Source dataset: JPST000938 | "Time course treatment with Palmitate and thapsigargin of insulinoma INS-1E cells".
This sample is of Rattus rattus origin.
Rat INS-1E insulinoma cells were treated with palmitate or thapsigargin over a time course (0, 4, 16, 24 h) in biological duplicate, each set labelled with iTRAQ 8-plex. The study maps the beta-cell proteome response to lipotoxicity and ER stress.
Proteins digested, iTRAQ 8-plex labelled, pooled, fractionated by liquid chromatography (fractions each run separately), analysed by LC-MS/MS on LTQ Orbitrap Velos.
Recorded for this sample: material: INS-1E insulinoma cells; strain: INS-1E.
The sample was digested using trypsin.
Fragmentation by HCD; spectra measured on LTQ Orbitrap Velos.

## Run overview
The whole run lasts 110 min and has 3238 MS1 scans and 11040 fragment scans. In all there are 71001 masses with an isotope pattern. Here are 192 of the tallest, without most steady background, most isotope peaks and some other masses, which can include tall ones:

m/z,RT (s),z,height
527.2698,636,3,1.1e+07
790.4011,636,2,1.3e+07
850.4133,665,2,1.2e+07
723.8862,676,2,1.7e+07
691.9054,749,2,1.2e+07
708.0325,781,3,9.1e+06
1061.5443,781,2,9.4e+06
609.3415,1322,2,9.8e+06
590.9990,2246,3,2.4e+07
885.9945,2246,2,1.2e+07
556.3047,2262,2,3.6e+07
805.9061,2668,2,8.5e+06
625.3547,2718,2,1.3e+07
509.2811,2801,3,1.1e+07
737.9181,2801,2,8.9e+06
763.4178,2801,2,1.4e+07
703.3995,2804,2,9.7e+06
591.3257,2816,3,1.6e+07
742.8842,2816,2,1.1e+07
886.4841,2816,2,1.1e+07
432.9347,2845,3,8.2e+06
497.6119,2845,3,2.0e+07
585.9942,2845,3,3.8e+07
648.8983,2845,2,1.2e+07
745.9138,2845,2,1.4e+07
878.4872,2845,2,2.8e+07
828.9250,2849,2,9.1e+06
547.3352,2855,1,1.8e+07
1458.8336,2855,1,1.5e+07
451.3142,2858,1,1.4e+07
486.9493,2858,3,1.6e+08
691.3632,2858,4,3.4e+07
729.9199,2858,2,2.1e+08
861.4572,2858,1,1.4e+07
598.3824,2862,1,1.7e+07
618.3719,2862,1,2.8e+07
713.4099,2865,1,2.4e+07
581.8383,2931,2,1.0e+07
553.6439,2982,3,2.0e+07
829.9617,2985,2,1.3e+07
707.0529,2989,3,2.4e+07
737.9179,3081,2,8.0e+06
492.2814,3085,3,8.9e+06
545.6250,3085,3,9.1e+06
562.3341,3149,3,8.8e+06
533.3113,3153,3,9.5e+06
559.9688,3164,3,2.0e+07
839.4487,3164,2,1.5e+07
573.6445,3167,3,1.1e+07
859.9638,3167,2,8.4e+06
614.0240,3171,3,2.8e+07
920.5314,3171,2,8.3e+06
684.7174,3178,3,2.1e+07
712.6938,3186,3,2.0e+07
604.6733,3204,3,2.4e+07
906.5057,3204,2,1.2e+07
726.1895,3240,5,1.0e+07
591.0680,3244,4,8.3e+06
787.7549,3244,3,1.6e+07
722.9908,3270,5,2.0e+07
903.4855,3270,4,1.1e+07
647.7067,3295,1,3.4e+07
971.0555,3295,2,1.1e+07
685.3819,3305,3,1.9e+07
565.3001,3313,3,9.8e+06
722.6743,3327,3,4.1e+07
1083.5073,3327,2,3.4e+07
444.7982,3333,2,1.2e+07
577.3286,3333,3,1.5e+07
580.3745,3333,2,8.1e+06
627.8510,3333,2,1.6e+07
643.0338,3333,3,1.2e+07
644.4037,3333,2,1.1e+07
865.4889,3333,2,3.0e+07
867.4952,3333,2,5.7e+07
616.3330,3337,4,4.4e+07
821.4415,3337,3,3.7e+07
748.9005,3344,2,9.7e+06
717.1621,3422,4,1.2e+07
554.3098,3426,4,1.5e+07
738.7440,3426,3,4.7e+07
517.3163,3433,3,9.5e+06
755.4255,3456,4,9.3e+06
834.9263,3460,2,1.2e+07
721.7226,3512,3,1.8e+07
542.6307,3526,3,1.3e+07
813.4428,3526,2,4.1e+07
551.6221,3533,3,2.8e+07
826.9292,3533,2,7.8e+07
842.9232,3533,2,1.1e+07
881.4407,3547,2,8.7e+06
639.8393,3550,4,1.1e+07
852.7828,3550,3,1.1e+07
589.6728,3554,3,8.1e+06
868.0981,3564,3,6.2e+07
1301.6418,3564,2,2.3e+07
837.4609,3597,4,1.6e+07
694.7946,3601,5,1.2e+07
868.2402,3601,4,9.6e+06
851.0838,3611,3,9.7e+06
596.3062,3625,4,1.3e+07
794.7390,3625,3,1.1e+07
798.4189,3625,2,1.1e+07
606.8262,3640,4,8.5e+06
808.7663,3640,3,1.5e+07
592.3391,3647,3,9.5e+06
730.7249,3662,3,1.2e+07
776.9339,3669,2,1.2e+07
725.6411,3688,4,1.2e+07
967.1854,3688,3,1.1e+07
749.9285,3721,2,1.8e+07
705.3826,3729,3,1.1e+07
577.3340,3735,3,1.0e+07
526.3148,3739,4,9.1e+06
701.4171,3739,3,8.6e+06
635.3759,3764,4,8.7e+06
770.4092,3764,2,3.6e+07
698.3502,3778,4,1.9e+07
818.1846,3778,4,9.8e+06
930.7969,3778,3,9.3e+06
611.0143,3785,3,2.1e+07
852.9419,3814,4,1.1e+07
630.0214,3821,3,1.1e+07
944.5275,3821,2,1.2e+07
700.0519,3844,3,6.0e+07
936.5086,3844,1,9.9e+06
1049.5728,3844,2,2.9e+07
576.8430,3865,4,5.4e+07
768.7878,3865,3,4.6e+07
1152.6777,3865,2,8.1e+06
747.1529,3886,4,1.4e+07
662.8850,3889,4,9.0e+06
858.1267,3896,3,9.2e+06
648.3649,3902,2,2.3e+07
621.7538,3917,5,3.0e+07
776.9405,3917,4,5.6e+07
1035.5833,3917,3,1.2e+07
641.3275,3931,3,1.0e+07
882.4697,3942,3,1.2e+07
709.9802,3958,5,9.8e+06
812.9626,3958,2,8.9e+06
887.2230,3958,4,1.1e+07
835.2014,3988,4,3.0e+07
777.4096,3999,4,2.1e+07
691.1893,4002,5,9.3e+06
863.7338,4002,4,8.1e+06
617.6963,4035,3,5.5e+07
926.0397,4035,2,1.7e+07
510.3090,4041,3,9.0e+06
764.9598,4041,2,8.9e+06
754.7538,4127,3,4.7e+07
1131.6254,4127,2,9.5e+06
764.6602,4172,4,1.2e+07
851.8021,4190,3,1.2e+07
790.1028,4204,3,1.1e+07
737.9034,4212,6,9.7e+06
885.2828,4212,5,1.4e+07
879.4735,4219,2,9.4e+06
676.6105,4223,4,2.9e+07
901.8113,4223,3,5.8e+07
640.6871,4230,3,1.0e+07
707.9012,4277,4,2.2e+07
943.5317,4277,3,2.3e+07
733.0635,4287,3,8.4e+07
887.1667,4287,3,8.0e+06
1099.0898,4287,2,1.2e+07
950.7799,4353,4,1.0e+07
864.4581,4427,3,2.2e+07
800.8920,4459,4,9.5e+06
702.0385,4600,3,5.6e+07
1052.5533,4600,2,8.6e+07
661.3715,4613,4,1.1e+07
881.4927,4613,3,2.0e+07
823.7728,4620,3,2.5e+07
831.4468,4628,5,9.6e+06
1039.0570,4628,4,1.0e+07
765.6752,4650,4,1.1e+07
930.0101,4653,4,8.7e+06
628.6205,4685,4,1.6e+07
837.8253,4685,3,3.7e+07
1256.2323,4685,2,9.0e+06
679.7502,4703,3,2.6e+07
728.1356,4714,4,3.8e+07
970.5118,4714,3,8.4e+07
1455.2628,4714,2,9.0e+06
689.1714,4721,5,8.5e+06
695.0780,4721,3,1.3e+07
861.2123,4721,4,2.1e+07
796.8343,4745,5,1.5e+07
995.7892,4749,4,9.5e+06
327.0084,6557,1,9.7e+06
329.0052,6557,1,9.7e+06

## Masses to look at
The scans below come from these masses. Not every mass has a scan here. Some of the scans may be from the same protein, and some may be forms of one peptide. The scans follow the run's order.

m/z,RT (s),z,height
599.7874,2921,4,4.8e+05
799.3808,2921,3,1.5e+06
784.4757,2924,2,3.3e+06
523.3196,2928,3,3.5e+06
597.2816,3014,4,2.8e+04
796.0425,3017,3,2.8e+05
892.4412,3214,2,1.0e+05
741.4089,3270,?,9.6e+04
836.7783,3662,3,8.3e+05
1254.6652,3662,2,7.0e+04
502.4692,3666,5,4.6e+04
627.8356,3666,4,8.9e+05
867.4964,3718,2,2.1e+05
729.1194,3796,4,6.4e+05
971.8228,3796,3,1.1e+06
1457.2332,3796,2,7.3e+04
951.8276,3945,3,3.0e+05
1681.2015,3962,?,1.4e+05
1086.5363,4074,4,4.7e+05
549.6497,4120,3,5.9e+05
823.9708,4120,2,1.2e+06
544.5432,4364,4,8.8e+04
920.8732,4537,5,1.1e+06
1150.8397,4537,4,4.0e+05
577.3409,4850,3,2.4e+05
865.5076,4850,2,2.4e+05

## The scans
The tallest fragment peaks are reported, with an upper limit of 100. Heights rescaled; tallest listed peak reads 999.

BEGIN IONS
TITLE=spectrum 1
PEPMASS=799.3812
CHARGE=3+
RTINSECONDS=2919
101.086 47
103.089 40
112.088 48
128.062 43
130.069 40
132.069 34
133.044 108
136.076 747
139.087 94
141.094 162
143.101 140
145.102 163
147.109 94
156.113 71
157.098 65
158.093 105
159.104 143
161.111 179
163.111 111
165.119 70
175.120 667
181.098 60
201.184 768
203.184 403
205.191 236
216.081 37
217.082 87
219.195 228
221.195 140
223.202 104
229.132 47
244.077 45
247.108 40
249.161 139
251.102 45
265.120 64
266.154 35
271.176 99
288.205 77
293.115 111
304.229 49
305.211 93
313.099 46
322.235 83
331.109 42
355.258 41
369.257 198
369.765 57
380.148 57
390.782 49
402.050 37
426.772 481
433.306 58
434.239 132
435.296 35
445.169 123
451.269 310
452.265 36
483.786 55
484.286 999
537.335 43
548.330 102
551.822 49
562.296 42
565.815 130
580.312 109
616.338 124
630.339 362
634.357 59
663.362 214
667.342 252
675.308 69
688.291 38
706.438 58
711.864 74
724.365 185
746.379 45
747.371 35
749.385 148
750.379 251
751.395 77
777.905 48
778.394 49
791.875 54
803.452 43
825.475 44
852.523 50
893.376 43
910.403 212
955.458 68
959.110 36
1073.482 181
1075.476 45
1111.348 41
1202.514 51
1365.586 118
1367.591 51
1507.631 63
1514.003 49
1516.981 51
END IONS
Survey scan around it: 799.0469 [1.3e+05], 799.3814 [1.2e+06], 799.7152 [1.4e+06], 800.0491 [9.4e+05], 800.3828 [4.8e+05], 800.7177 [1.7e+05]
Best candidate: [+304.2054]-K[+304.2054]DDYEYC[+57.0215]M[+15.9949]SEYLR
Probability correct: 0.99
Identified fragments:
m/z 175.120: y1+
m/z 288.205: y2+
m/z 451.269: y3+
m/z 580.312: y4+
m/z 667.342: y5+
m/z 369.257: b1++
m/z 852.523: b2+
m/z 426.772: b2++
m/z 484.286: b3++
m/z 565.815: b4++
m/z 630.339: b5++
m/z 711.864: b6++
m/z 791.875: b7++
m/z 158.093: y1-NH3+
m/z 271.176: y2-NH3+
m/z 434.239: y3-NH3+
m/z 562.296: y4-H2O+
m/z 750.379: y6-CH4SO+
m/z 910.403: y7-CH4SO+
m/z 1073.482: y8-CH4SO+
m/z 1202.514: y9-CH4SO+
m/z 1365.586: y10-CH4SO+
m/z 380.148: internal SEY
m/z 112.088: immonium R-NH3
m/z 133.044: immonium C(cam)
m/z 136.076: immonium Y
m/z 305.211: intact tag
m/z 369.765: b1++ 13C
m/z 452.265: y3+ 13C
m/z 751.395: y6-CH4SO+ 13C

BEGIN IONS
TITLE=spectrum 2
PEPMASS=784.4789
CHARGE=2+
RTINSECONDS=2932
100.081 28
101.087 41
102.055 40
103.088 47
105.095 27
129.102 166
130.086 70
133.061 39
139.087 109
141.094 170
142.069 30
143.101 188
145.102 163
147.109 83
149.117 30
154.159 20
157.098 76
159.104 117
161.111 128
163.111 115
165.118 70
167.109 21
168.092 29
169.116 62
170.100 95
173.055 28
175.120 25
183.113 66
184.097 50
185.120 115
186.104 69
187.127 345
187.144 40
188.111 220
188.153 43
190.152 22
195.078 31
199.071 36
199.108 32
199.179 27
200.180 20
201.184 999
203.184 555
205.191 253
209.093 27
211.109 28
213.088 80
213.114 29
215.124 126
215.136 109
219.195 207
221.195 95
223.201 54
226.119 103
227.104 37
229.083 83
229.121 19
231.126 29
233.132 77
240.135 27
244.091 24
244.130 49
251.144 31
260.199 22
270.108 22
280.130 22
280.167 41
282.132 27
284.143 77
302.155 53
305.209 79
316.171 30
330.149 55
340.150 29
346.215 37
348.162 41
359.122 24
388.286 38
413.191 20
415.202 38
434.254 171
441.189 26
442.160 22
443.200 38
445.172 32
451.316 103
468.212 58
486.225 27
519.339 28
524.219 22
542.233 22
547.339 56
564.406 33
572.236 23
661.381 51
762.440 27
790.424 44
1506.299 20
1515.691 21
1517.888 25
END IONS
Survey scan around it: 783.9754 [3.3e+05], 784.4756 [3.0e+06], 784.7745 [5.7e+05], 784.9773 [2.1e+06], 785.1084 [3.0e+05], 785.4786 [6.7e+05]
Best candidate: [+42.0106]-ADK[+304.2054]ETLLK[+304.2054]
Probability correct: 0.90
Identified fragments:
m/z 451.316: y1+
m/z 564.406: y2+
m/z 229.083: b2+
m/z 661.381: b3+
m/z 790.424: b4+
m/z 762.440: a4+
m/z 102.055: immonium E
m/z 305.209: intact tag

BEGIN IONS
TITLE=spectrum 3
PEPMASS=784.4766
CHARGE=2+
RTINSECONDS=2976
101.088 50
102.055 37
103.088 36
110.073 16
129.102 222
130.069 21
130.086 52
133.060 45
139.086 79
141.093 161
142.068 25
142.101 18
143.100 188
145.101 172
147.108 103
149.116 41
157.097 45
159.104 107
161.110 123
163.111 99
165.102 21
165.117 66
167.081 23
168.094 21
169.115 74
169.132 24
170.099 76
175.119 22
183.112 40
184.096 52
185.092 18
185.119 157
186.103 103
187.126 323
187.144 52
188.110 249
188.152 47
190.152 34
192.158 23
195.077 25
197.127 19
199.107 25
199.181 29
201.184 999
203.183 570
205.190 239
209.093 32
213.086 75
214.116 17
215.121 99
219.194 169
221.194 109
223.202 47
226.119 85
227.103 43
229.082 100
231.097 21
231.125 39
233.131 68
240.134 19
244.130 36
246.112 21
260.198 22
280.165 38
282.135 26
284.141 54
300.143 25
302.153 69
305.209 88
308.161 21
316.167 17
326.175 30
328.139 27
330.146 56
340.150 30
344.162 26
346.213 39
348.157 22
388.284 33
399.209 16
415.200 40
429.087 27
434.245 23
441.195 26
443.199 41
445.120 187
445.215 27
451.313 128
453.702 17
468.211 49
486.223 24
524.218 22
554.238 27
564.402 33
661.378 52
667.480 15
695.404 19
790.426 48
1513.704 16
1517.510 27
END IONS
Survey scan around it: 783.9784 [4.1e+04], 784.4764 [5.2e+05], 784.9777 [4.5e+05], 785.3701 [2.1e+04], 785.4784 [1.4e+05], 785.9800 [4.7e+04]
Same precursor as scan 2. The peaks in common include that scan's b2+, b3+, b4+, y1+ and y2+.
Best candidate: [+42.0106]-ADK[+304.2054]ETLLK[+304.2054]
Probability correct: 0.90
Identified fragments:
m/z 451.313: y1+
m/z 564.402: y2+
m/z 229.082: b2+
m/z 661.378: b3+
m/z 790.426: b4+
m/z 102.055: immonium E
m/z 305.209: intact tag

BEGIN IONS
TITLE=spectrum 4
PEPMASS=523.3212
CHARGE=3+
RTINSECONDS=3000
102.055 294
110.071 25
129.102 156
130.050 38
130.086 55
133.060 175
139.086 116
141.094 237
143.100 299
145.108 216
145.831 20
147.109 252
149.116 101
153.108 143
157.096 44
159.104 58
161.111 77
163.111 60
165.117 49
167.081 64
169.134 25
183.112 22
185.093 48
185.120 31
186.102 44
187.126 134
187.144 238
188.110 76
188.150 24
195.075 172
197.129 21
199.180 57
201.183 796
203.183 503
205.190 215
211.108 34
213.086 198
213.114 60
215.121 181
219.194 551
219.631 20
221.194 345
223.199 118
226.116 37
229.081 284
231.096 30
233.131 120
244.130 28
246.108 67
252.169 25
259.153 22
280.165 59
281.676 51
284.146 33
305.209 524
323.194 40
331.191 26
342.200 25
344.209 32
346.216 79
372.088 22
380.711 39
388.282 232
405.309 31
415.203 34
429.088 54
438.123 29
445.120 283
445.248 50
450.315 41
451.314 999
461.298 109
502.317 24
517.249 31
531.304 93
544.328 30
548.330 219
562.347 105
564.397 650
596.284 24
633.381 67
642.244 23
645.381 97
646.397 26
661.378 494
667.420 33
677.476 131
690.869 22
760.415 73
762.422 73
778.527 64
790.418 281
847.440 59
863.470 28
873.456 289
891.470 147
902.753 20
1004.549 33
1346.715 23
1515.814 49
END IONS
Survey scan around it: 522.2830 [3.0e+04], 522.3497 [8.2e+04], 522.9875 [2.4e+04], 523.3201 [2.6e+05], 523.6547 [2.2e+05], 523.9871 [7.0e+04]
The same neutral mass as scan 2, at another charge. Recurring here: scan 2's b2+, b3+, b4+, y1+ and y2+.
Best candidate: [+42.0106]-ADK[+304.2054]ETLLK[+304.2054]
Probability correct: 0.99
Identified fragments:
m/z 451.314: y1+
m/z 564.397: y2+
m/z 677.476: y3+
m/z 778.527: y4+
m/z 229.081: b2+
m/z 661.378: b3+
m/z 331.191: b3++
m/z 790.418: b4+
m/z 891.470: b5+
m/z 1004.549: b6+
m/z 873.456: b5-H2O+
m/z 633.381: a3+
m/z 762.422: a4+
m/z 863.470: a5+
m/z 102.055: immonium E
m/z 305.209: intact tag

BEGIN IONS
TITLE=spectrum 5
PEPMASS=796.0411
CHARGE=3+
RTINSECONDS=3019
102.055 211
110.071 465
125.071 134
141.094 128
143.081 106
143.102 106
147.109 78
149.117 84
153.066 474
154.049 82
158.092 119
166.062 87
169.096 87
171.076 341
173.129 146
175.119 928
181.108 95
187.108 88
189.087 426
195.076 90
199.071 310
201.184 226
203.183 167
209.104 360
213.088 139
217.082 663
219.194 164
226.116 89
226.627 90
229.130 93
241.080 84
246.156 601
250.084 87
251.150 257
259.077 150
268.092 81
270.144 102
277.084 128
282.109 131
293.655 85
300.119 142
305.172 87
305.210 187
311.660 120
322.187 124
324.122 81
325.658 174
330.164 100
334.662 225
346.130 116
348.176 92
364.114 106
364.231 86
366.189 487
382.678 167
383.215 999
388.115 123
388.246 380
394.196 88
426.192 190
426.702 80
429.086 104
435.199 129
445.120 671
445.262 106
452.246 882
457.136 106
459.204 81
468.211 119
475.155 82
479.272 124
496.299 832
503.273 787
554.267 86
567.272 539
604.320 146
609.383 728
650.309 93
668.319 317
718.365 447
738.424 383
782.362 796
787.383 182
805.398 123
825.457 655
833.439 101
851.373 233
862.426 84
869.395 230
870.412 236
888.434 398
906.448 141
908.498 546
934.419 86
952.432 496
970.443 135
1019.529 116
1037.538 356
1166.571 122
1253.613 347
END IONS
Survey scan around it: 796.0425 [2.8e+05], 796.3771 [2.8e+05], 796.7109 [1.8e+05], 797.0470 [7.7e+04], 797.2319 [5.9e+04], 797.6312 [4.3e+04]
Best candidate: [+304.2054]-M[+15.9949]DTNSTVSEEM[+15.9949]SEIIHAR
Probability correct: 0.99
Identified fragments:
m/z 175.119: y1+
m/z 246.156: y2+
m/z 383.215: y3+
m/z 496.299: y4+
m/z 609.383: y5+
m/z 738.424: y6+
m/z 825.457: y7+
m/z 452.246: b1+
m/z 567.272: b2+
m/z 668.319: b3+
m/z 782.362: b4+
m/z 869.395: b5+
m/z 970.443: b6+
m/z 158.092: y1-NH3+
m/z 229.130: y2-NH3+
m/z 366.189: y3-NH3+
m/z 479.272: y4-NH3+
m/z 908.498: y8-CH4SO+
m/z 1037.538: y9-CH4SO+
m/z 1166.571: y10-CH4SO+
m/z 1253.613: y11-CH4SO+
m/z 503.273: b2-CH4SO+
m/z 604.320: b3-CH4SO+
m/z 650.309: b3-H2O+
m/z 718.365: b4-CH4SO+
m/z 805.398: b5-CH4SO+
m/z 851.373: b5-H2O+
m/z 906.448: b6-CH4SO+
m/z 952.432: b6-H2O+
m/z 169.096: internal VS-H2O
m/z 171.076: internal ST-H2O
m/z 181.108: internal HA-CO
m/z 187.108: internal VS
m/z 189.087: internal ST
m/z 199.071: internal DT-H2O
m/z 209.104: internal HA
m/z 217.082: internal DT
m/z 251.150: internal IH
m/z 259.077: internal EM[+15.9949]-H2O
m/z 277.084: internal EM[+15.9949]
m/z 322.187: internal IHA
m/z 330.164: internal SEI
m/z 364.114: internal EM[+15.9949]S
m/z 364.231: internal IIH
m/z 102.055: immonium E
m/z 110.071: immonium H
m/z 305.210: intact tag
m/z 870.412: b5+ 13C

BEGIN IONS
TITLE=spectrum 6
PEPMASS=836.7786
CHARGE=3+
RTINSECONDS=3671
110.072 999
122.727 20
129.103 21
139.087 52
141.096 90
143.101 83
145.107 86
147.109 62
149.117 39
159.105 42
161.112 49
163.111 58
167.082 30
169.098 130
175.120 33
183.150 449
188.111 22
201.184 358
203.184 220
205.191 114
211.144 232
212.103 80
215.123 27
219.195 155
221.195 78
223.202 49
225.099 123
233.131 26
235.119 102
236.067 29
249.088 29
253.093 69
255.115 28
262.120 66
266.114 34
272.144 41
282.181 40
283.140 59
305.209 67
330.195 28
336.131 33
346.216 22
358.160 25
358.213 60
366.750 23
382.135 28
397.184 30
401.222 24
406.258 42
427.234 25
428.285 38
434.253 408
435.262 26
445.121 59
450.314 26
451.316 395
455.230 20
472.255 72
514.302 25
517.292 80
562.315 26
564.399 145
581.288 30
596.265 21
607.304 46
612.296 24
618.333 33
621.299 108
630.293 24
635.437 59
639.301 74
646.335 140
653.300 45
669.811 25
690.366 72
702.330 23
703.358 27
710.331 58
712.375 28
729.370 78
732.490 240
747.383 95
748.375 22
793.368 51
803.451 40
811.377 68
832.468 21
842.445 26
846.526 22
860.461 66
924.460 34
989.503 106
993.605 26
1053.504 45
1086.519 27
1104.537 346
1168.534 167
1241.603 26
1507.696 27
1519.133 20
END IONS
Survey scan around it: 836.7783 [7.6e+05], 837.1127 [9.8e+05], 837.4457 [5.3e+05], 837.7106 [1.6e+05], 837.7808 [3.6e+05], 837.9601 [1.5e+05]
Best candidate: [+304.2054]-EM[+15.9949]ETLEDHPIFNPAIK[+304.2054]
Probability correct: 0.99
Identified fragments:
m/z 451.316: y1+
m/z 564.399: y2+
m/z 635.437: y3+
m/z 732.490: y4+
m/z 366.750: y4++
m/z 846.526: y5+
m/z 993.605: y6+
m/z 434.253: b1+
m/z 581.288: b2+
m/z 710.331: b3+
m/z 811.377: b4+
m/z 924.460: b5+
m/z 1053.504: b6+
m/z 1168.534: b7+
m/z 653.300: b8++
m/z 517.292: b2-CH4SO+
m/z 646.335: b3-CH4SO+
m/z 747.383: b4-CH4SO+
m/z 793.368: b4-H2O+
m/z 860.461: b5-CH4SO+
m/z 989.503: b6-CH4SO+
m/z 1104.537: b7-CH4SO+
m/z 1241.603: b8-CH4SO+
m/z 406.258: a1+
m/z 282.181: internal PAI
m/z 283.140: internal NPA
m/z 358.160: internal LED
m/z 358.213: internal PIF
m/z 382.135: internal EDH
m/z 472.255: internal PIFN
m/z 110.072: immonium H
m/z 305.209: intact tag
m/z 435.262: b1+ 13C
m/z 748.375: b4-CH4SO+ 13C

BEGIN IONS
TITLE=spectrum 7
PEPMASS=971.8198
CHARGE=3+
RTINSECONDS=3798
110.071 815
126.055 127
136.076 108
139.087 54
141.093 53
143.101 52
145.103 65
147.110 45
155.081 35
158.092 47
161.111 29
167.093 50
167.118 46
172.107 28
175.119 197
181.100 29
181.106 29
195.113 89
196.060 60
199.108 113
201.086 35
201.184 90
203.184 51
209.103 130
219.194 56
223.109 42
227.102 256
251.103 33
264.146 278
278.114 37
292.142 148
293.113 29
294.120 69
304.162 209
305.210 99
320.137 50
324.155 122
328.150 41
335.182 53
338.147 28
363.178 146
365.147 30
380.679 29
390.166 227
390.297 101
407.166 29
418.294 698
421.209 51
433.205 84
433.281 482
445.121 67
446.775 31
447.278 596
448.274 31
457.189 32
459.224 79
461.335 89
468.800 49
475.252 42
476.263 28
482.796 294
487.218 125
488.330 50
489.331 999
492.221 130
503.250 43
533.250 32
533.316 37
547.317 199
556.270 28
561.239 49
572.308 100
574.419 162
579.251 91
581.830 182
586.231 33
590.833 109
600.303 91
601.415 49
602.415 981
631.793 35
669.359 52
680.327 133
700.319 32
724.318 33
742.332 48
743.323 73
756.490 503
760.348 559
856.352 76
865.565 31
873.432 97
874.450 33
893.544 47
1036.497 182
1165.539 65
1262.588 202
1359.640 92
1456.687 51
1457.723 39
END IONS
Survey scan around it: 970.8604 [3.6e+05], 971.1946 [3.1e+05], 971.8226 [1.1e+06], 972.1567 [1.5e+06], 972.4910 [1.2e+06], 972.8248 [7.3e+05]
Best candidate: [+304.2054]-LALPGHAESYNPPPEYLPTEEER
Probability correct: 0.99
Identified fragments:
m/z 175.119: y1+
m/z 304.162: y2+
m/z 433.205: y3+
m/z 760.348: y6+
m/z 380.679: y6++
m/z 873.432: y7+
m/z 1036.497: y8+
m/z 1165.539: y9+
m/z 1262.588: y10+
m/z 631.793: y10++
m/z 1359.640: y11+
m/z 680.327: y11++
m/z 1456.687: y12+
m/z 418.294: b1+
m/z 489.331: b2+
m/z 602.415: b3+
m/z 756.490: b5+
m/z 893.544: b6+
m/z 447.278: b6++
m/z 482.796: b7++
m/z 547.317: b8++
m/z 590.833: b9++
m/z 158.092: y1-NH3+
m/z 742.332: y6-H2O+
m/z 743.323: y6-NH3+
m/z 581.830: b9-H2O++
m/z 390.297: a1+
m/z 461.335: a2+
m/z 574.419: a3+
m/z 865.565: a6+
m/z 155.081: internal PG
m/z 167.118: internal PP-CO
m/z 181.100: internal PT-H2O
m/z 181.106: internal HA-CO
m/z 195.113: internal PP
m/z 199.108: internal PT
m/z 201.086: internal AE
m/z 209.103: internal HA
m/z 223.109: internal SY-CO
m/z 227.102: internal PE
m/z 251.103: internal SY
m/z 278.114: internal YN
m/z 292.142: internal PGH
m/z 293.113: internal EY
m/z 320.137: internal HAE-H2O
m/z 324.155: internal PPE
m/z 328.150: internal PTE
m/z 338.147: internal HAE
m/z 363.178: internal PGHA
m/z 365.147: internal SYN
m/z 390.166: internal PEY
m/z 421.209: internal PPPE
m/z 457.189: internal PTEE
m/z 475.252: internal YLPT
m/z 487.218: internal PPEY
m/z 492.221: internal PGHAE
m/z 503.250: internal PEYL
m/z 579.251: internal PGHAES
m/z 586.231: internal PTEEE
m/z 600.303: internal PPEYL
m/z 110.071: immonium H
m/z 136.076: immonium Y
m/z 305.210: intact tag
m/z 476.263: internal YLPT 13C

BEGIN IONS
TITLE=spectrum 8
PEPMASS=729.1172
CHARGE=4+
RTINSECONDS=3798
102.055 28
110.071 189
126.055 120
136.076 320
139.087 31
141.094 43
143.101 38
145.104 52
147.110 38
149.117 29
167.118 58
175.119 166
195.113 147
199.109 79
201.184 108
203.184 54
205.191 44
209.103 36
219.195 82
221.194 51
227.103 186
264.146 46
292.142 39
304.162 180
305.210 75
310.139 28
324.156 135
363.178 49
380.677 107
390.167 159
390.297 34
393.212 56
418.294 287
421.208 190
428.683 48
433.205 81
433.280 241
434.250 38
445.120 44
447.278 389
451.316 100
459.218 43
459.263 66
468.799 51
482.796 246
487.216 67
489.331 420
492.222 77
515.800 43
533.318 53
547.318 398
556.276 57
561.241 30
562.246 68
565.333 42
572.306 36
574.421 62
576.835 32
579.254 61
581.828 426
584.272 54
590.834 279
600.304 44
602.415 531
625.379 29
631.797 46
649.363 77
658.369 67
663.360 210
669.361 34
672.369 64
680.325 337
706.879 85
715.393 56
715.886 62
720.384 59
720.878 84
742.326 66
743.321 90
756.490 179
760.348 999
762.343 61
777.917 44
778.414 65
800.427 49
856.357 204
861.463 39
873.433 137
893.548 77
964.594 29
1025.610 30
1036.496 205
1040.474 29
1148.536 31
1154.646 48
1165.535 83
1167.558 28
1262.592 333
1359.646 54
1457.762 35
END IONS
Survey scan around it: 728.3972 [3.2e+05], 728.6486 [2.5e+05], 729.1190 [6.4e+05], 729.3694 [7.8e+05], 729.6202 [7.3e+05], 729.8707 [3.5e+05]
The same neutral mass as scan 7, in a different charge state and at about the same time. The peaks in common include that scan's y6++, y7+, y8+, y9+, y10+, y10++, y11+ and y11++.
Best candidate: [+304.2054]-LALPGHAESYNPPPEYLPTEEER
Probability correct: 0.99
Identified fragments:
m/z 175.119: y1+
m/z 304.162: y2+
m/z 433.205: y3+
m/z 562.246: y4+
m/z 760.348: y6+
m/z 380.677: y6++
m/z 873.433: y7+
m/z 1036.496: y8+
m/z 1165.535: y9+
m/z 1262.592: y10+
m/z 631.797: y10++
m/z 1359.646: y11+
m/z 680.325: y11++
m/z 418.294: b1+
m/z 489.331: b2+
m/z 602.415: b3+
m/z 756.490: b5+
m/z 893.548: b6+
m/z 447.278: b6++
m/z 964.594: b7+
m/z 482.796: b7++
m/z 547.318: b8++
m/z 590.834: b9++
m/z 672.369: b10++
m/z 1457.762: b11+
m/z 777.917: b12++
m/z 742.326: y6-H2O+
m/z 743.321: y6-NH3+
m/z 581.828: b9-H2O++
m/z 663.360: b10-H2O++
m/z 720.384: b11-H2O++
m/z 720.878: b11-NH3++
m/z 390.297: a1+
m/z 574.421: a3+
m/z 167.118: internal PP-CO
m/z 195.113: internal PP
m/z 199.109: internal PT
m/z 209.103: internal HA
m/z 227.103: internal PE
m/z 292.142: internal PGH
m/z 324.156: internal PPE
m/z 363.178: internal PGHA
m/z 390.167: internal PEY
m/z 421.208: internal PPPE
m/z 487.216: internal PPEY
m/z 492.222: internal PGHAE
m/z 579.254: internal PGHAES
m/z 584.272: internal PPPEY
m/z 600.304: internal PPEYL
m/z 102.055: immonium E
m/z 110.071: immonium H
m/z 136.076: immonium Y
m/z 305.210: intact tag
m/z 778.414: b12++ 13C

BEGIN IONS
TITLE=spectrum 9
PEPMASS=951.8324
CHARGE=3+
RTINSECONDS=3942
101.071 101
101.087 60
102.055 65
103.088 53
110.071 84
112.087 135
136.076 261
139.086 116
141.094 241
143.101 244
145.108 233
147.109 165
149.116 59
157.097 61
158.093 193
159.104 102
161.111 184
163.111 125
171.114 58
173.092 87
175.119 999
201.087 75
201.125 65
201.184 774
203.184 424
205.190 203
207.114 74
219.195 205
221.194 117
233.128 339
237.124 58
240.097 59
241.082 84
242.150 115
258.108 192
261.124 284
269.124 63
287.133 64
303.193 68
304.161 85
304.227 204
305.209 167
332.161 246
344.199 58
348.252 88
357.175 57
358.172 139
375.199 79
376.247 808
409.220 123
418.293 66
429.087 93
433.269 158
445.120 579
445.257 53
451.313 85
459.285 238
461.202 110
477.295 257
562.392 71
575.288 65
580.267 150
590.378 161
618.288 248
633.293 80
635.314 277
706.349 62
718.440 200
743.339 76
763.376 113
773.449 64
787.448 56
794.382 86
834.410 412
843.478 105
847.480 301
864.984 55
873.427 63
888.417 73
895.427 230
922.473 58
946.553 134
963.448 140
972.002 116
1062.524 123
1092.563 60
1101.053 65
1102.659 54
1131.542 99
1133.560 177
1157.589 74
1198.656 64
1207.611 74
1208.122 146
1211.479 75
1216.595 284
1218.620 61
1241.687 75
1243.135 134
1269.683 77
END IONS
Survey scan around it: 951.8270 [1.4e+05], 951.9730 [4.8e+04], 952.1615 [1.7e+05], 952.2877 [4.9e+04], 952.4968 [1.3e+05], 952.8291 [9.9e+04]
Best candidate: [+304.2054]-ATLQEVVGLRSDM[+15.9949]AVEAGAPYAER
Probability correct: 0.90
Identified fragments:
m/z 175.119: y1+
m/z 304.161: y2+
m/z 375.199: y3+
m/z 635.314: y5+
m/z 706.349: y6+
m/z 763.376: y7+
m/z 834.410: y8+
m/z 963.448: y9+
m/z 1062.524: y10+
m/z 1133.560: y11+
m/z 376.247: b1+
m/z 477.295: b2+
m/z 590.378: b3+
m/z 718.440: b4+
m/z 847.480: b5+
m/z 946.553: b6+
m/z 1102.659: b8+
m/z 787.448: b12++
m/z 158.093: y1-NH3+
m/z 287.133: y2-NH3+
m/z 358.172: y3-NH3+
m/z 261.124: y4-NH3++
m/z 618.288: y5-NH3+
m/z 1216.595: y12-CH4SO+
m/z 459.285: b2-H2O+
m/z 348.252: a1+
m/z 562.392: a3+
m/z 240.097: internal EAG-H2O
m/z 258.108: internal EAG
m/z 332.161: internal APY
m/z 357.175: internal QEV
m/z 461.202: internal PYAE
m/z 101.071: immonium Q
m/z 102.055: immonium E
m/z 112.087: immonium R-NH3
m/z 136.076: immonium Y
m/z 305.209: intact tag

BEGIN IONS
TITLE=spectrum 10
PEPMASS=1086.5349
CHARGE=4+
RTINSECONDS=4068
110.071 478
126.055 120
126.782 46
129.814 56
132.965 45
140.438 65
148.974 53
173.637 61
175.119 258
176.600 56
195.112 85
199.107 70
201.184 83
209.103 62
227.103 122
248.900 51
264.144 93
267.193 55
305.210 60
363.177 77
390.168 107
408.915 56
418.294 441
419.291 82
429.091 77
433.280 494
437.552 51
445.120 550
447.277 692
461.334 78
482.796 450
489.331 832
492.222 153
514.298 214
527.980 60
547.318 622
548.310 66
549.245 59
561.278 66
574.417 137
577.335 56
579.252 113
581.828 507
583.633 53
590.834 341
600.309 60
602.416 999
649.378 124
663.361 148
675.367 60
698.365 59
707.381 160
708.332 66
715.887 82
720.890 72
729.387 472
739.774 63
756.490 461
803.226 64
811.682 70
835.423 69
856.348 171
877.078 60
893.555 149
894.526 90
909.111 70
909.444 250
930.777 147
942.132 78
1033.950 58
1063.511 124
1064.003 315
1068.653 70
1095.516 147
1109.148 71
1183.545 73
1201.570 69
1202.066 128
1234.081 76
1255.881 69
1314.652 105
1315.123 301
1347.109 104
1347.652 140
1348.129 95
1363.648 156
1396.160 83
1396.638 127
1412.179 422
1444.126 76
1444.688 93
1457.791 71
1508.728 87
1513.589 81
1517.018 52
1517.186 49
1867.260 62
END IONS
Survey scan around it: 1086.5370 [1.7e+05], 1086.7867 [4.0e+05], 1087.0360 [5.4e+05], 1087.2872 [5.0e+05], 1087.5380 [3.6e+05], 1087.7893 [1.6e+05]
Best candidate: [+304.2054]-LALPGHAESYNPPPEYLPTEEERLAW[+31.9898]M[+15.9949]QQEPIER
Probability correct: 0.30
Identified fragments:
m/z 175.119: y1+
m/z 514.298: y4+
m/z 1095.516: y17++
m/z 418.294: b1+
m/z 489.331: b2+
m/z 602.416: b3+
m/z 756.490: b5+
m/z 893.555: b6+
m/z 447.277: b6++
m/z 482.796: b7++
m/z 547.318: b8++
m/z 590.834: b9++
m/z 729.387: b11++
m/z 1063.511: y17-CH4SO++
m/z 581.828: b9-H2O++
m/z 663.361: b10-H2O++
m/z 461.334: a2+
m/z 574.417: a3+
m/z 195.112: internal PP
m/z 199.107: internal PT
m/z 209.103: internal HA
m/z 227.103: internal PE
m/z 363.177: internal PGHA
m/z 390.168: internal PEY
m/z 492.222: internal PGHAE
m/z 579.252: internal PGHAES
m/z 600.309: internal PPEYL
m/z 110.071: immonium H
m/z 305.210: intact tag
m/z 419.291: b1+ 13C

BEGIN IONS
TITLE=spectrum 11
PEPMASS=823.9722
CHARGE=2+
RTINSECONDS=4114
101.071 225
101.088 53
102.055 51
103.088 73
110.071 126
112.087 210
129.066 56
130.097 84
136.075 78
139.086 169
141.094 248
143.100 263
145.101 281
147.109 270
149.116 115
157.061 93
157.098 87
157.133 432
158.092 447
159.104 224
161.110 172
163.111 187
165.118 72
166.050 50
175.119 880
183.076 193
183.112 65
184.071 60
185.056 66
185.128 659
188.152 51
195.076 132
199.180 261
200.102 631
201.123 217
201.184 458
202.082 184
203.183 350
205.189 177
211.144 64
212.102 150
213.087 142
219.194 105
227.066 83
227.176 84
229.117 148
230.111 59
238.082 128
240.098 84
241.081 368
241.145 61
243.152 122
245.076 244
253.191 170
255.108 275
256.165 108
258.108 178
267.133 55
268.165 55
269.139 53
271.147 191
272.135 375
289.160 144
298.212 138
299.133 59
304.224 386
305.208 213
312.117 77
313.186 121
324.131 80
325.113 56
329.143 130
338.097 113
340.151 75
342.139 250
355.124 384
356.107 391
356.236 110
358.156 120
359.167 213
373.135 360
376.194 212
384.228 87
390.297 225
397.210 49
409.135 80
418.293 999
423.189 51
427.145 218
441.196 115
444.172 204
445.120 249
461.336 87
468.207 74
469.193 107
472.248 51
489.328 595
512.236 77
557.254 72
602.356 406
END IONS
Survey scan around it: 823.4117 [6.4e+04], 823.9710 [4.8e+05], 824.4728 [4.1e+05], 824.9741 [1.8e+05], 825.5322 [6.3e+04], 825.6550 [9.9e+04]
Best candidate: [+304.2054]-LALAQEDLISNR
Probability correct: 0.99
Identified fragments:
m/z 175.119: y1+
m/z 289.160: y2+
m/z 376.194: y3+
m/z 602.356: y5+
m/z 418.293: b1+
m/z 489.328: b2+
m/z 158.092: y1-NH3+
m/z 271.147: y2-H2O+
m/z 272.135: y2-NH3+
m/z 359.167: y3-NH3+
m/z 472.248: y4-NH3+
m/z 390.297: a1+
m/z 461.336: a2+
m/z 256.165: internal ALA
m/z 313.186: internal LAQ
m/z 329.143: internal AQE
m/z 340.151: internal EDL-H2O
m/z 355.124: internal QED-H2O
m/z 358.156: internal EDL
m/z 373.135: internal QED
m/z 444.172: internal AQED
m/z 101.071: immonium Q
m/z 102.055: immonium E
m/z 112.087: immonium R-NH3
m/z 305.208: intact tag

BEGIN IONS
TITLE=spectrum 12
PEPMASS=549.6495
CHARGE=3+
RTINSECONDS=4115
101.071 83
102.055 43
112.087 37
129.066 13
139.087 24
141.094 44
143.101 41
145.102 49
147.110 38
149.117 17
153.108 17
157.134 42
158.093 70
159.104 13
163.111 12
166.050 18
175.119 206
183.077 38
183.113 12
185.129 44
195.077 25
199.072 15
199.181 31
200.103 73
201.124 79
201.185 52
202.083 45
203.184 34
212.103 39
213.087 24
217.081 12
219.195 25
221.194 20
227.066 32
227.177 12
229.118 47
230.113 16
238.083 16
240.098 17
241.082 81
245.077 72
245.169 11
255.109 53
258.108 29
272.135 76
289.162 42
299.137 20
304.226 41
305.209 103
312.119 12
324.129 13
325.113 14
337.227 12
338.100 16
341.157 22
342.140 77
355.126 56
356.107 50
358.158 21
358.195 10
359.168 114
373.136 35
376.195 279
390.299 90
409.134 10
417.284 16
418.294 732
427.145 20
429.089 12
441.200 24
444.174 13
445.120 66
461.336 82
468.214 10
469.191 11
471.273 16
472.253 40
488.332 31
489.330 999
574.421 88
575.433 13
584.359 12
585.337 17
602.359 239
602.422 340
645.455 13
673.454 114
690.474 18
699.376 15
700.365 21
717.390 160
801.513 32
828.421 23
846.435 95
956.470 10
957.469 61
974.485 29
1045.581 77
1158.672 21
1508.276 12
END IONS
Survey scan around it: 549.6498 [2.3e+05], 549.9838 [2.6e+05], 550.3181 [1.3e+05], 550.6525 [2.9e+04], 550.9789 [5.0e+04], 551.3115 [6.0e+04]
The same neutral mass as scan 11, in a different charge state and at about the same time. The peaks in common include scan 11's b1+, b2+, y1+, y2+, y3+ and y5+.
Best candidate: [+304.2054]-LALAQEDLISNR
Probability correct: 0.99
Identified fragments:
m/z 175.119: y1+
m/z 289.162: y2+
m/z 376.195: y3+
m/z 602.359: y5+
m/z 717.390: y6+
m/z 846.435: y7+
m/z 974.485: y8+
m/z 418.294: b1+
m/z 489.330: b2+
m/z 602.422: b3+
m/z 673.454: b4+
m/z 801.513: b5+
m/z 1045.581: b7+
m/z 1158.672: b8+
m/z 158.093: y1-NH3+
m/z 272.135: y2-NH3+
m/z 359.168: y3-NH3+
m/z 471.273: y4-H2O+
m/z 472.253: y4-NH3+
m/z 584.359: y5-H2O+
m/z 585.337: y5-NH3+
m/z 699.376: y6-H2O+
m/z 700.365: y6-NH3+
m/z 828.421: y7-H2O+
m/z 956.470: y8-H2O+
m/z 957.469: y8-NH3+
m/z 390.299: a1+
m/z 461.336: a2+
m/z 574.421: a3+
m/z 645.455: a4+
m/z 157.134: internal AL-CO
m/z 183.113: internal IS-H2O
m/z 185.129: internal AL
m/z 199.181: internal LI-CO
m/z 200.103: internal AQ
m/z 201.124: internal IS
m/z 202.083: internal SN
m/z 217.081: internal ED-CO
m/z 227.066: internal ED-H2O
m/z 227.177: internal LI
m/z 229.118: internal DL
m/z 230.113: internal QE-CO
m/z 240.098: internal QE-H2O
m/z 245.077: internal ED
m/z 258.108: internal QE
m/z 355.126: internal QED-H2O
m/z 358.158: internal EDL
m/z 373.136: internal QED
m/z 444.174: internal AQED
m/z 101.071: immonium Q
m/z 102.055: immonium E
m/z 112.087: immonium R-NH3
m/z 305.209: intact tag
m/z 575.433: a3+ 13C

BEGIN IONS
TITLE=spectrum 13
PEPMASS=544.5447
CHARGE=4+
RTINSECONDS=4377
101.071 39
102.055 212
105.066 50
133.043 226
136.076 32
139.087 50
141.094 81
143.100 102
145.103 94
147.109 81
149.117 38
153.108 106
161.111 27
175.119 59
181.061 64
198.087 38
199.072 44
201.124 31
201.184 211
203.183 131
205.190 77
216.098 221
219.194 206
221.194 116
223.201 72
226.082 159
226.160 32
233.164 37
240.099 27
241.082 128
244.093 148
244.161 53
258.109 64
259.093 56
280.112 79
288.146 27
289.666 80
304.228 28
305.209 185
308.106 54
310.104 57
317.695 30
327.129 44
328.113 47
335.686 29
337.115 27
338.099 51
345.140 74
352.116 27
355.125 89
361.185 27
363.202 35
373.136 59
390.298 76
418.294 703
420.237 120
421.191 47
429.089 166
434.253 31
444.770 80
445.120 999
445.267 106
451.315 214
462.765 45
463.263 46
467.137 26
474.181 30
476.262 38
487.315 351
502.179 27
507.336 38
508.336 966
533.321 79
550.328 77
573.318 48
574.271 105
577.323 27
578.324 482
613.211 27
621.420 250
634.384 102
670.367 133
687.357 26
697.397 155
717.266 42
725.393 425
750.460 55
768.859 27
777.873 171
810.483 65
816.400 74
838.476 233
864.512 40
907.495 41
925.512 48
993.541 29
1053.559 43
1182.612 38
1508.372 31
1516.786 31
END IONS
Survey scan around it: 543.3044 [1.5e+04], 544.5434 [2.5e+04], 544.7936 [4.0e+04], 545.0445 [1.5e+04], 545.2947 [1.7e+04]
Best candidate: [+304.2054]-IC[+57.0215]FLSQEENELGK[+304.2054]
Probability correct: 0.99
Identified fragments:
m/z 451.315: y1+
m/z 226.160: y1++
m/z 508.336: y2+
m/z 621.420: y3+
m/z 750.460: y4+
m/z 864.512: y5+
m/z 993.541: y6+
m/z 418.294: b1+
m/z 578.324: b2+
m/z 725.393: b3+
m/z 838.476: b4+
m/z 925.512: b5+
m/z 1053.559: b6+
m/z 1182.612: b7+
m/z 907.495: b5-H2O+
m/z 390.298: a1+
m/z 550.328: a2+
m/z 697.397: a3+
m/z 810.483: a4+
m/z 327.129: internal SQE-H2O
m/z 345.140: internal SQE
m/z 355.125: internal EEN-H2O
m/z 373.136: internal EEN
m/z 421.191: internal C[+57.0215]FL
m/z 474.181: internal SQEE
m/z 502.179: internal EENE
m/z 101.071: immonium Q
m/z 102.055: immonium E
m/z 133.043: immonium C(cam)
m/z 305.209: intact tag

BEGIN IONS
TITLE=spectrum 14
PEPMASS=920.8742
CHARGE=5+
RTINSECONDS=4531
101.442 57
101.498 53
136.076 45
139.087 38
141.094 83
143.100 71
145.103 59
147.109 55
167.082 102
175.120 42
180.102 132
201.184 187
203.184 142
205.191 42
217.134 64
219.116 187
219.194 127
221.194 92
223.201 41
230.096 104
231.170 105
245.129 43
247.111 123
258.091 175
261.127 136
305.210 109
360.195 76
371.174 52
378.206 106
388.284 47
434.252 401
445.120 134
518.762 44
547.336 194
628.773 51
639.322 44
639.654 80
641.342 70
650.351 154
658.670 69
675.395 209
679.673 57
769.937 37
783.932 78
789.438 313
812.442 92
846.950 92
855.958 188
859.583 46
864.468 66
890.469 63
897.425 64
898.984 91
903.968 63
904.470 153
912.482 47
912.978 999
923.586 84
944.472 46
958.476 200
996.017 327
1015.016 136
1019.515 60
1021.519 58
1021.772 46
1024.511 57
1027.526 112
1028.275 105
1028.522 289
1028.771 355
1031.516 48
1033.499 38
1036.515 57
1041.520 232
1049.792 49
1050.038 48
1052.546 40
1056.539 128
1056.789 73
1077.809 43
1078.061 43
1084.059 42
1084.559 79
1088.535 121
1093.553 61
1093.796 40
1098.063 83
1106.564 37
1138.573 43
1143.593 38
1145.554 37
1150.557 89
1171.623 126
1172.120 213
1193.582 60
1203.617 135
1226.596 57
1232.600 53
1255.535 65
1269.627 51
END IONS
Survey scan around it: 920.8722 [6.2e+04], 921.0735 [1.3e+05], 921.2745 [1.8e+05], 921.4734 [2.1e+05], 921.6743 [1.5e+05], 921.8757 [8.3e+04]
Best candidate: [+304.2054]-EIQNPQERPGLGSNPC[+57.0215]IPFFYRADENDEVK[+304.2054]IM[+15.9949]VI
Probability correct: 0.99
Identified fragments:
m/z 231.170: y2+
m/z 378.206: y3+
m/z 923.586: y5+
m/z 1203.617: y17++
m/z 434.252: b1+
m/z 547.336: b2+
m/z 675.395: b3+
m/z 789.438: b4+
m/z 1143.593: b7+
m/z 650.351: b8++
m/z 783.932: b11++
m/z 812.442: b12++
m/z 855.958: b13++
m/z 912.978: b14++
m/z 1041.520: b16++
m/z 1098.063: b17++
m/z 1150.557: b27+++
m/z 1193.582: b28+++
m/z 1226.596: b29+++
m/z 360.195: y3-H2O+
m/z 859.583: y5-CH4SO+
m/z 1171.623: y17-CH4SO++
m/z 641.342: b8-H2O++
m/z 846.950: b13-H2O++
m/z 903.968: b14-H2O++
m/z 904.470: b14-NH3++
m/z 371.174: internal PC[+57.0215]I
m/z 136.076: immonium Y
m/z 305.210: intact tag
m/z 1172.120: y17-CH4SO++ 13C

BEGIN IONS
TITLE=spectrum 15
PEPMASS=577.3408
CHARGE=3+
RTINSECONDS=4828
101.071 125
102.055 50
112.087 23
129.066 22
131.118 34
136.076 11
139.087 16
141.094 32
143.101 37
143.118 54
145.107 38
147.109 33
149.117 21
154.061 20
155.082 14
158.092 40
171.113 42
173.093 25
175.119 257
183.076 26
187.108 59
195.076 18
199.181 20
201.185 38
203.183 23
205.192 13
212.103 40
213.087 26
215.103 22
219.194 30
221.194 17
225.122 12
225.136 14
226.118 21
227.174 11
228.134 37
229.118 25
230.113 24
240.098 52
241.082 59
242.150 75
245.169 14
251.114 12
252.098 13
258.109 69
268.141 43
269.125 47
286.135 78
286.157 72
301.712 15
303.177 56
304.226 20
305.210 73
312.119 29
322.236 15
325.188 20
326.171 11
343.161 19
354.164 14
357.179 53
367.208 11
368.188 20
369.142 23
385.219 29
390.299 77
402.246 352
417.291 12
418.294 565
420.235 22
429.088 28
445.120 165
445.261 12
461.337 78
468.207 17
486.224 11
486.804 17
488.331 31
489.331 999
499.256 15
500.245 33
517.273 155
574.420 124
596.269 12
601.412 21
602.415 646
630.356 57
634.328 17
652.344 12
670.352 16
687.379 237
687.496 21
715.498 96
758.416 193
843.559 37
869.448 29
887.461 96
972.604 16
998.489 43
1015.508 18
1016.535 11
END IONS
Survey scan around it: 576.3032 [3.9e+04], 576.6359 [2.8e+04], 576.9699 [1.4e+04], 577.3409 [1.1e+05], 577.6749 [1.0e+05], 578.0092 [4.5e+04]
Best candidate: [+304.2054]-LALLQEAGLDVQR
Probability correct: 0.99
Identified fragments:
m/z 175.119: y1+
m/z 303.177: y2+
m/z 402.246: y3+
m/z 517.273: y4+
m/z 630.356: y5+
m/z 687.379: y6+
m/z 758.416: y7+
m/z 887.461: y8+
m/z 1015.508: y9+
m/z 418.294: b1+
m/z 489.331: b2+
m/z 602.415: b3+
m/z 715.498: b4+
m/z 843.559: b5+
m/z 972.604: b6+
m/z 158.092: y1-NH3+
m/z 385.219: y3-NH3+
m/z 499.256: y4-H2O+
m/z 500.245: y4-NH3+
m/z 670.352: y6-NH3+
m/z 869.448: y8-H2O+
m/z 998.489: y9-NH3+
m/z 390.299: a1+
m/z 461.337: a2+
m/z 574.420: a3+
m/z 129.066: internal AG
m/z 143.118: internal GL-CO
m/z 171.113: internal GL
m/z 187.108: internal DV-CO
m/z 199.181: internal LL-CO
m/z 215.103: internal DV
m/z 227.174: internal LL
m/z 228.134: internal VQ
m/z 229.118: internal LD
m/z 230.113: internal QE-CO
m/z 240.098: internal QE-H2O
m/z 242.150: internal LQ
m/z 258.109: internal QE
m/z 286.135: internal GLD
m/z 343.161: internal DVQ
m/z 357.179: internal AGLD
m/z 101.071: immonium Q
m/z 102.055: immonium E
m/z 112.087: immonium R-NH3
m/z 305.210: intact tag

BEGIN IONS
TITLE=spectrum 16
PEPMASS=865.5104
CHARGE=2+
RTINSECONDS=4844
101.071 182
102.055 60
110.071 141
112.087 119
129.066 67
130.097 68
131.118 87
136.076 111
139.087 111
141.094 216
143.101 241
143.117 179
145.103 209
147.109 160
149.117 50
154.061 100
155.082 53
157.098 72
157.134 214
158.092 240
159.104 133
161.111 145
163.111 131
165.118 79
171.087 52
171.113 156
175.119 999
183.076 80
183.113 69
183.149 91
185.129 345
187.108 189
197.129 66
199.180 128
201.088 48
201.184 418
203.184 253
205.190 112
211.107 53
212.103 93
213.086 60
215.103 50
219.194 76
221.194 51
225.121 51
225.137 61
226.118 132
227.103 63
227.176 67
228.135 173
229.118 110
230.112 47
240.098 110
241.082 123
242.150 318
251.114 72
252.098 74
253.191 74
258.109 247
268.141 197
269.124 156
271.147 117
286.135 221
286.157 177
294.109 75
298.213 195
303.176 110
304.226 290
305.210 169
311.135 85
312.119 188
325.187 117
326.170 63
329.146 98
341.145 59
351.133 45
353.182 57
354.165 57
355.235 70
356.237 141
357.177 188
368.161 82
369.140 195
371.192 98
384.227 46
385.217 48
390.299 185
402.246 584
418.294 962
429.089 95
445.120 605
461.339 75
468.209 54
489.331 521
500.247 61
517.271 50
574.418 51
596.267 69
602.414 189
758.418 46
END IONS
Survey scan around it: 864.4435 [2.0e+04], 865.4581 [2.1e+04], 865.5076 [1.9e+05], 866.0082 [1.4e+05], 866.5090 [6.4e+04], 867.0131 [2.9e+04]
Same neutral mass as scan 15, in a different charge state and at about the same time. Recurring here: that scan's b1+, b2+, b3+, y1+, y2+, y3+, y4+ and y7+.
Best candidate: [+304.2054]-LALLQEAGLDVQR
Probability correct: 0.99
Identified fragments:
m/z 175.119: y1+
m/z 303.176: y2+
m/z 402.246: y3+
m/z 517.271: y4+
m/z 758.418: y7+
m/z 418.294: b1+
m/z 489.331: b2+
m/z 602.414: b3+
m/z 158.092: y1-NH3+
m/z 385.217: y3-NH3+
m/z 500.247: y4-NH3+
m/z 371.192: y7-NH3++
m/z 390.299: a1+
m/z 461.339: a2+
m/z 574.418: a3+
m/z 240.098: internal EAG-H2O
m/z 242.150: internal AGL
m/z 258.109: internal EAG
m/z 286.135: internal GLD
m/z 298.213: internal ALL
m/z 311.135: internal QEA-H2O
m/z 329.146: internal QEA
m/z 355.235: internal LLQ
m/z 357.177: internal AGLD
m/z 101.071: immonium Q
m/z 102.055: immonium E
m/z 112.087: immonium R-NH3
m/z 305.210: intact tag

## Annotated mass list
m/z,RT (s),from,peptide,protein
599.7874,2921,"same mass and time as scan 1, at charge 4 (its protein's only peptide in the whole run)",[+304.2054]-K[+304.2054]DDYEYC[+57.0215]M[+15.9949]SEYLR,Rabggtb (rests on one peptide)
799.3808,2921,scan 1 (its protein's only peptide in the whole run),[+304.2054]-K[+304.2054]DDYEYC[+57.0215]M[+15.9949]SEYLR,Rabggtb (rests on one peptide)
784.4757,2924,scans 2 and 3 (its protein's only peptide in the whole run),[+42.0106]-ADK[+304.2054]ETLLK[+304.2054],Htatip2 (rests on one peptide)
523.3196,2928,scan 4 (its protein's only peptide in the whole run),[+42.0106]-ADK[+304.2054]ETLLK[+304.2054],Htatip2 (rests on one peptide)
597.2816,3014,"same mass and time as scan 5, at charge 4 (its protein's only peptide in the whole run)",[+304.2054]-M[+15.9949]DTNSTVSEEM[+15.9949]SEIIHAR,Orc3 (rests on one peptide)
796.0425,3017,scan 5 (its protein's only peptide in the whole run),[+304.2054]-M[+15.9949]DTNSTVSEEM[+15.9949]SEIIHAR,Orc3 (rests on one peptide)
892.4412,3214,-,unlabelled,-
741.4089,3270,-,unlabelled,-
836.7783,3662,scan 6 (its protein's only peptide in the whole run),[+304.2054]-EM[+15.9949]ETLEDHPIFNPAIK[+304.2054],Dhx29 (rests on one peptide)
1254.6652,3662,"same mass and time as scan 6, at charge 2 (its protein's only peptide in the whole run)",[+304.2054]-EM[+15.9949]ETLEDHPIFNPAIK[+304.2054],Dhx29 (rests on one peptide)
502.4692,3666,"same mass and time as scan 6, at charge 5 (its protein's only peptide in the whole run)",[+304.2054]-EM[+15.9949]ETLEDHPIFNPAIK[+304.2054],Dhx29 (rests on one peptide)
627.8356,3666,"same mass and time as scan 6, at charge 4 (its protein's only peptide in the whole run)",[+304.2054]-EM[+15.9949]ETLEDHPIFNPAIK[+304.2054],Dhx29 (rests on one peptide)
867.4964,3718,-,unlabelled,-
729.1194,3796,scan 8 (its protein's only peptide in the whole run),[+304.2054]-LALPGHAESYNPPPEYLPTEEER,Bop1 (rests on one peptide)
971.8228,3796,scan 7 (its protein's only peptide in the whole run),[+304.2054]-LALPGHAESYNPPPEYLPTEEER,Bop1 (rests on one peptide)
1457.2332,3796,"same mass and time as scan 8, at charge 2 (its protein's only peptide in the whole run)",[+304.2054]-LALPGHAESYNPPPEYLPTEEER,Bop1 (rests on one peptide)
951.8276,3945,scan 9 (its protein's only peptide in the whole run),[+304.2054]-ATLQEVVGLRSDM[+15.9949]AVEAGAPYAER,Igsf8 (rests on one peptide)
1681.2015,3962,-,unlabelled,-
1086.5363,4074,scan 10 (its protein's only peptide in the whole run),[+304.2054]-LALPGHAESYNPPPEYLPTEEERLAW[+31.9898]M[+15.9949]QQEPIER (only a guess),"Bop1, if the peptide is right (rests on one peptide)"
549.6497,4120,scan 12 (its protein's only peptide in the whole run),[+304.2054]-LALAQEDLISNR,Eea1 (rests on one peptide)
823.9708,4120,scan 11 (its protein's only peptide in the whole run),[+304.2054]-LALAQEDLISNR,Eea1 (rests on one peptide)
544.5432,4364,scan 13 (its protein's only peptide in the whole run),[+304.2054]-IC[+57.0215]FLSQEENELGK[+304.2054],Ica1 (rests on one peptide)
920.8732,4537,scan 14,[+304.2054]-EIQNPQERPGLGSNPC[+57.0215]IPFFYRADENDEVK[+304.2054]IM[+15.9949]VI,Golga2
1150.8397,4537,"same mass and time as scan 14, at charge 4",[+304.2054]-EIQNPQERPGLGSNPC[+57.0215]IPFFYRADENDEVK[+304.2054]IM[+15.9949]VI,Golga2
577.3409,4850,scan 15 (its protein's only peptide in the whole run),[+304.2054]-LALLQEAGLDVQR,"FCH and double SH3 domains 1 (Predicted), isoform CRA_c (A6J3E3) (rests on one peptide)"
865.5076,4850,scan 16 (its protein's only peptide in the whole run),[+304.2054]-LALLQEAGLDVQR,"FCH and double SH3 domains 1 (Predicted), isoform CRA_c (A6J3E3) (rests on one peptide)"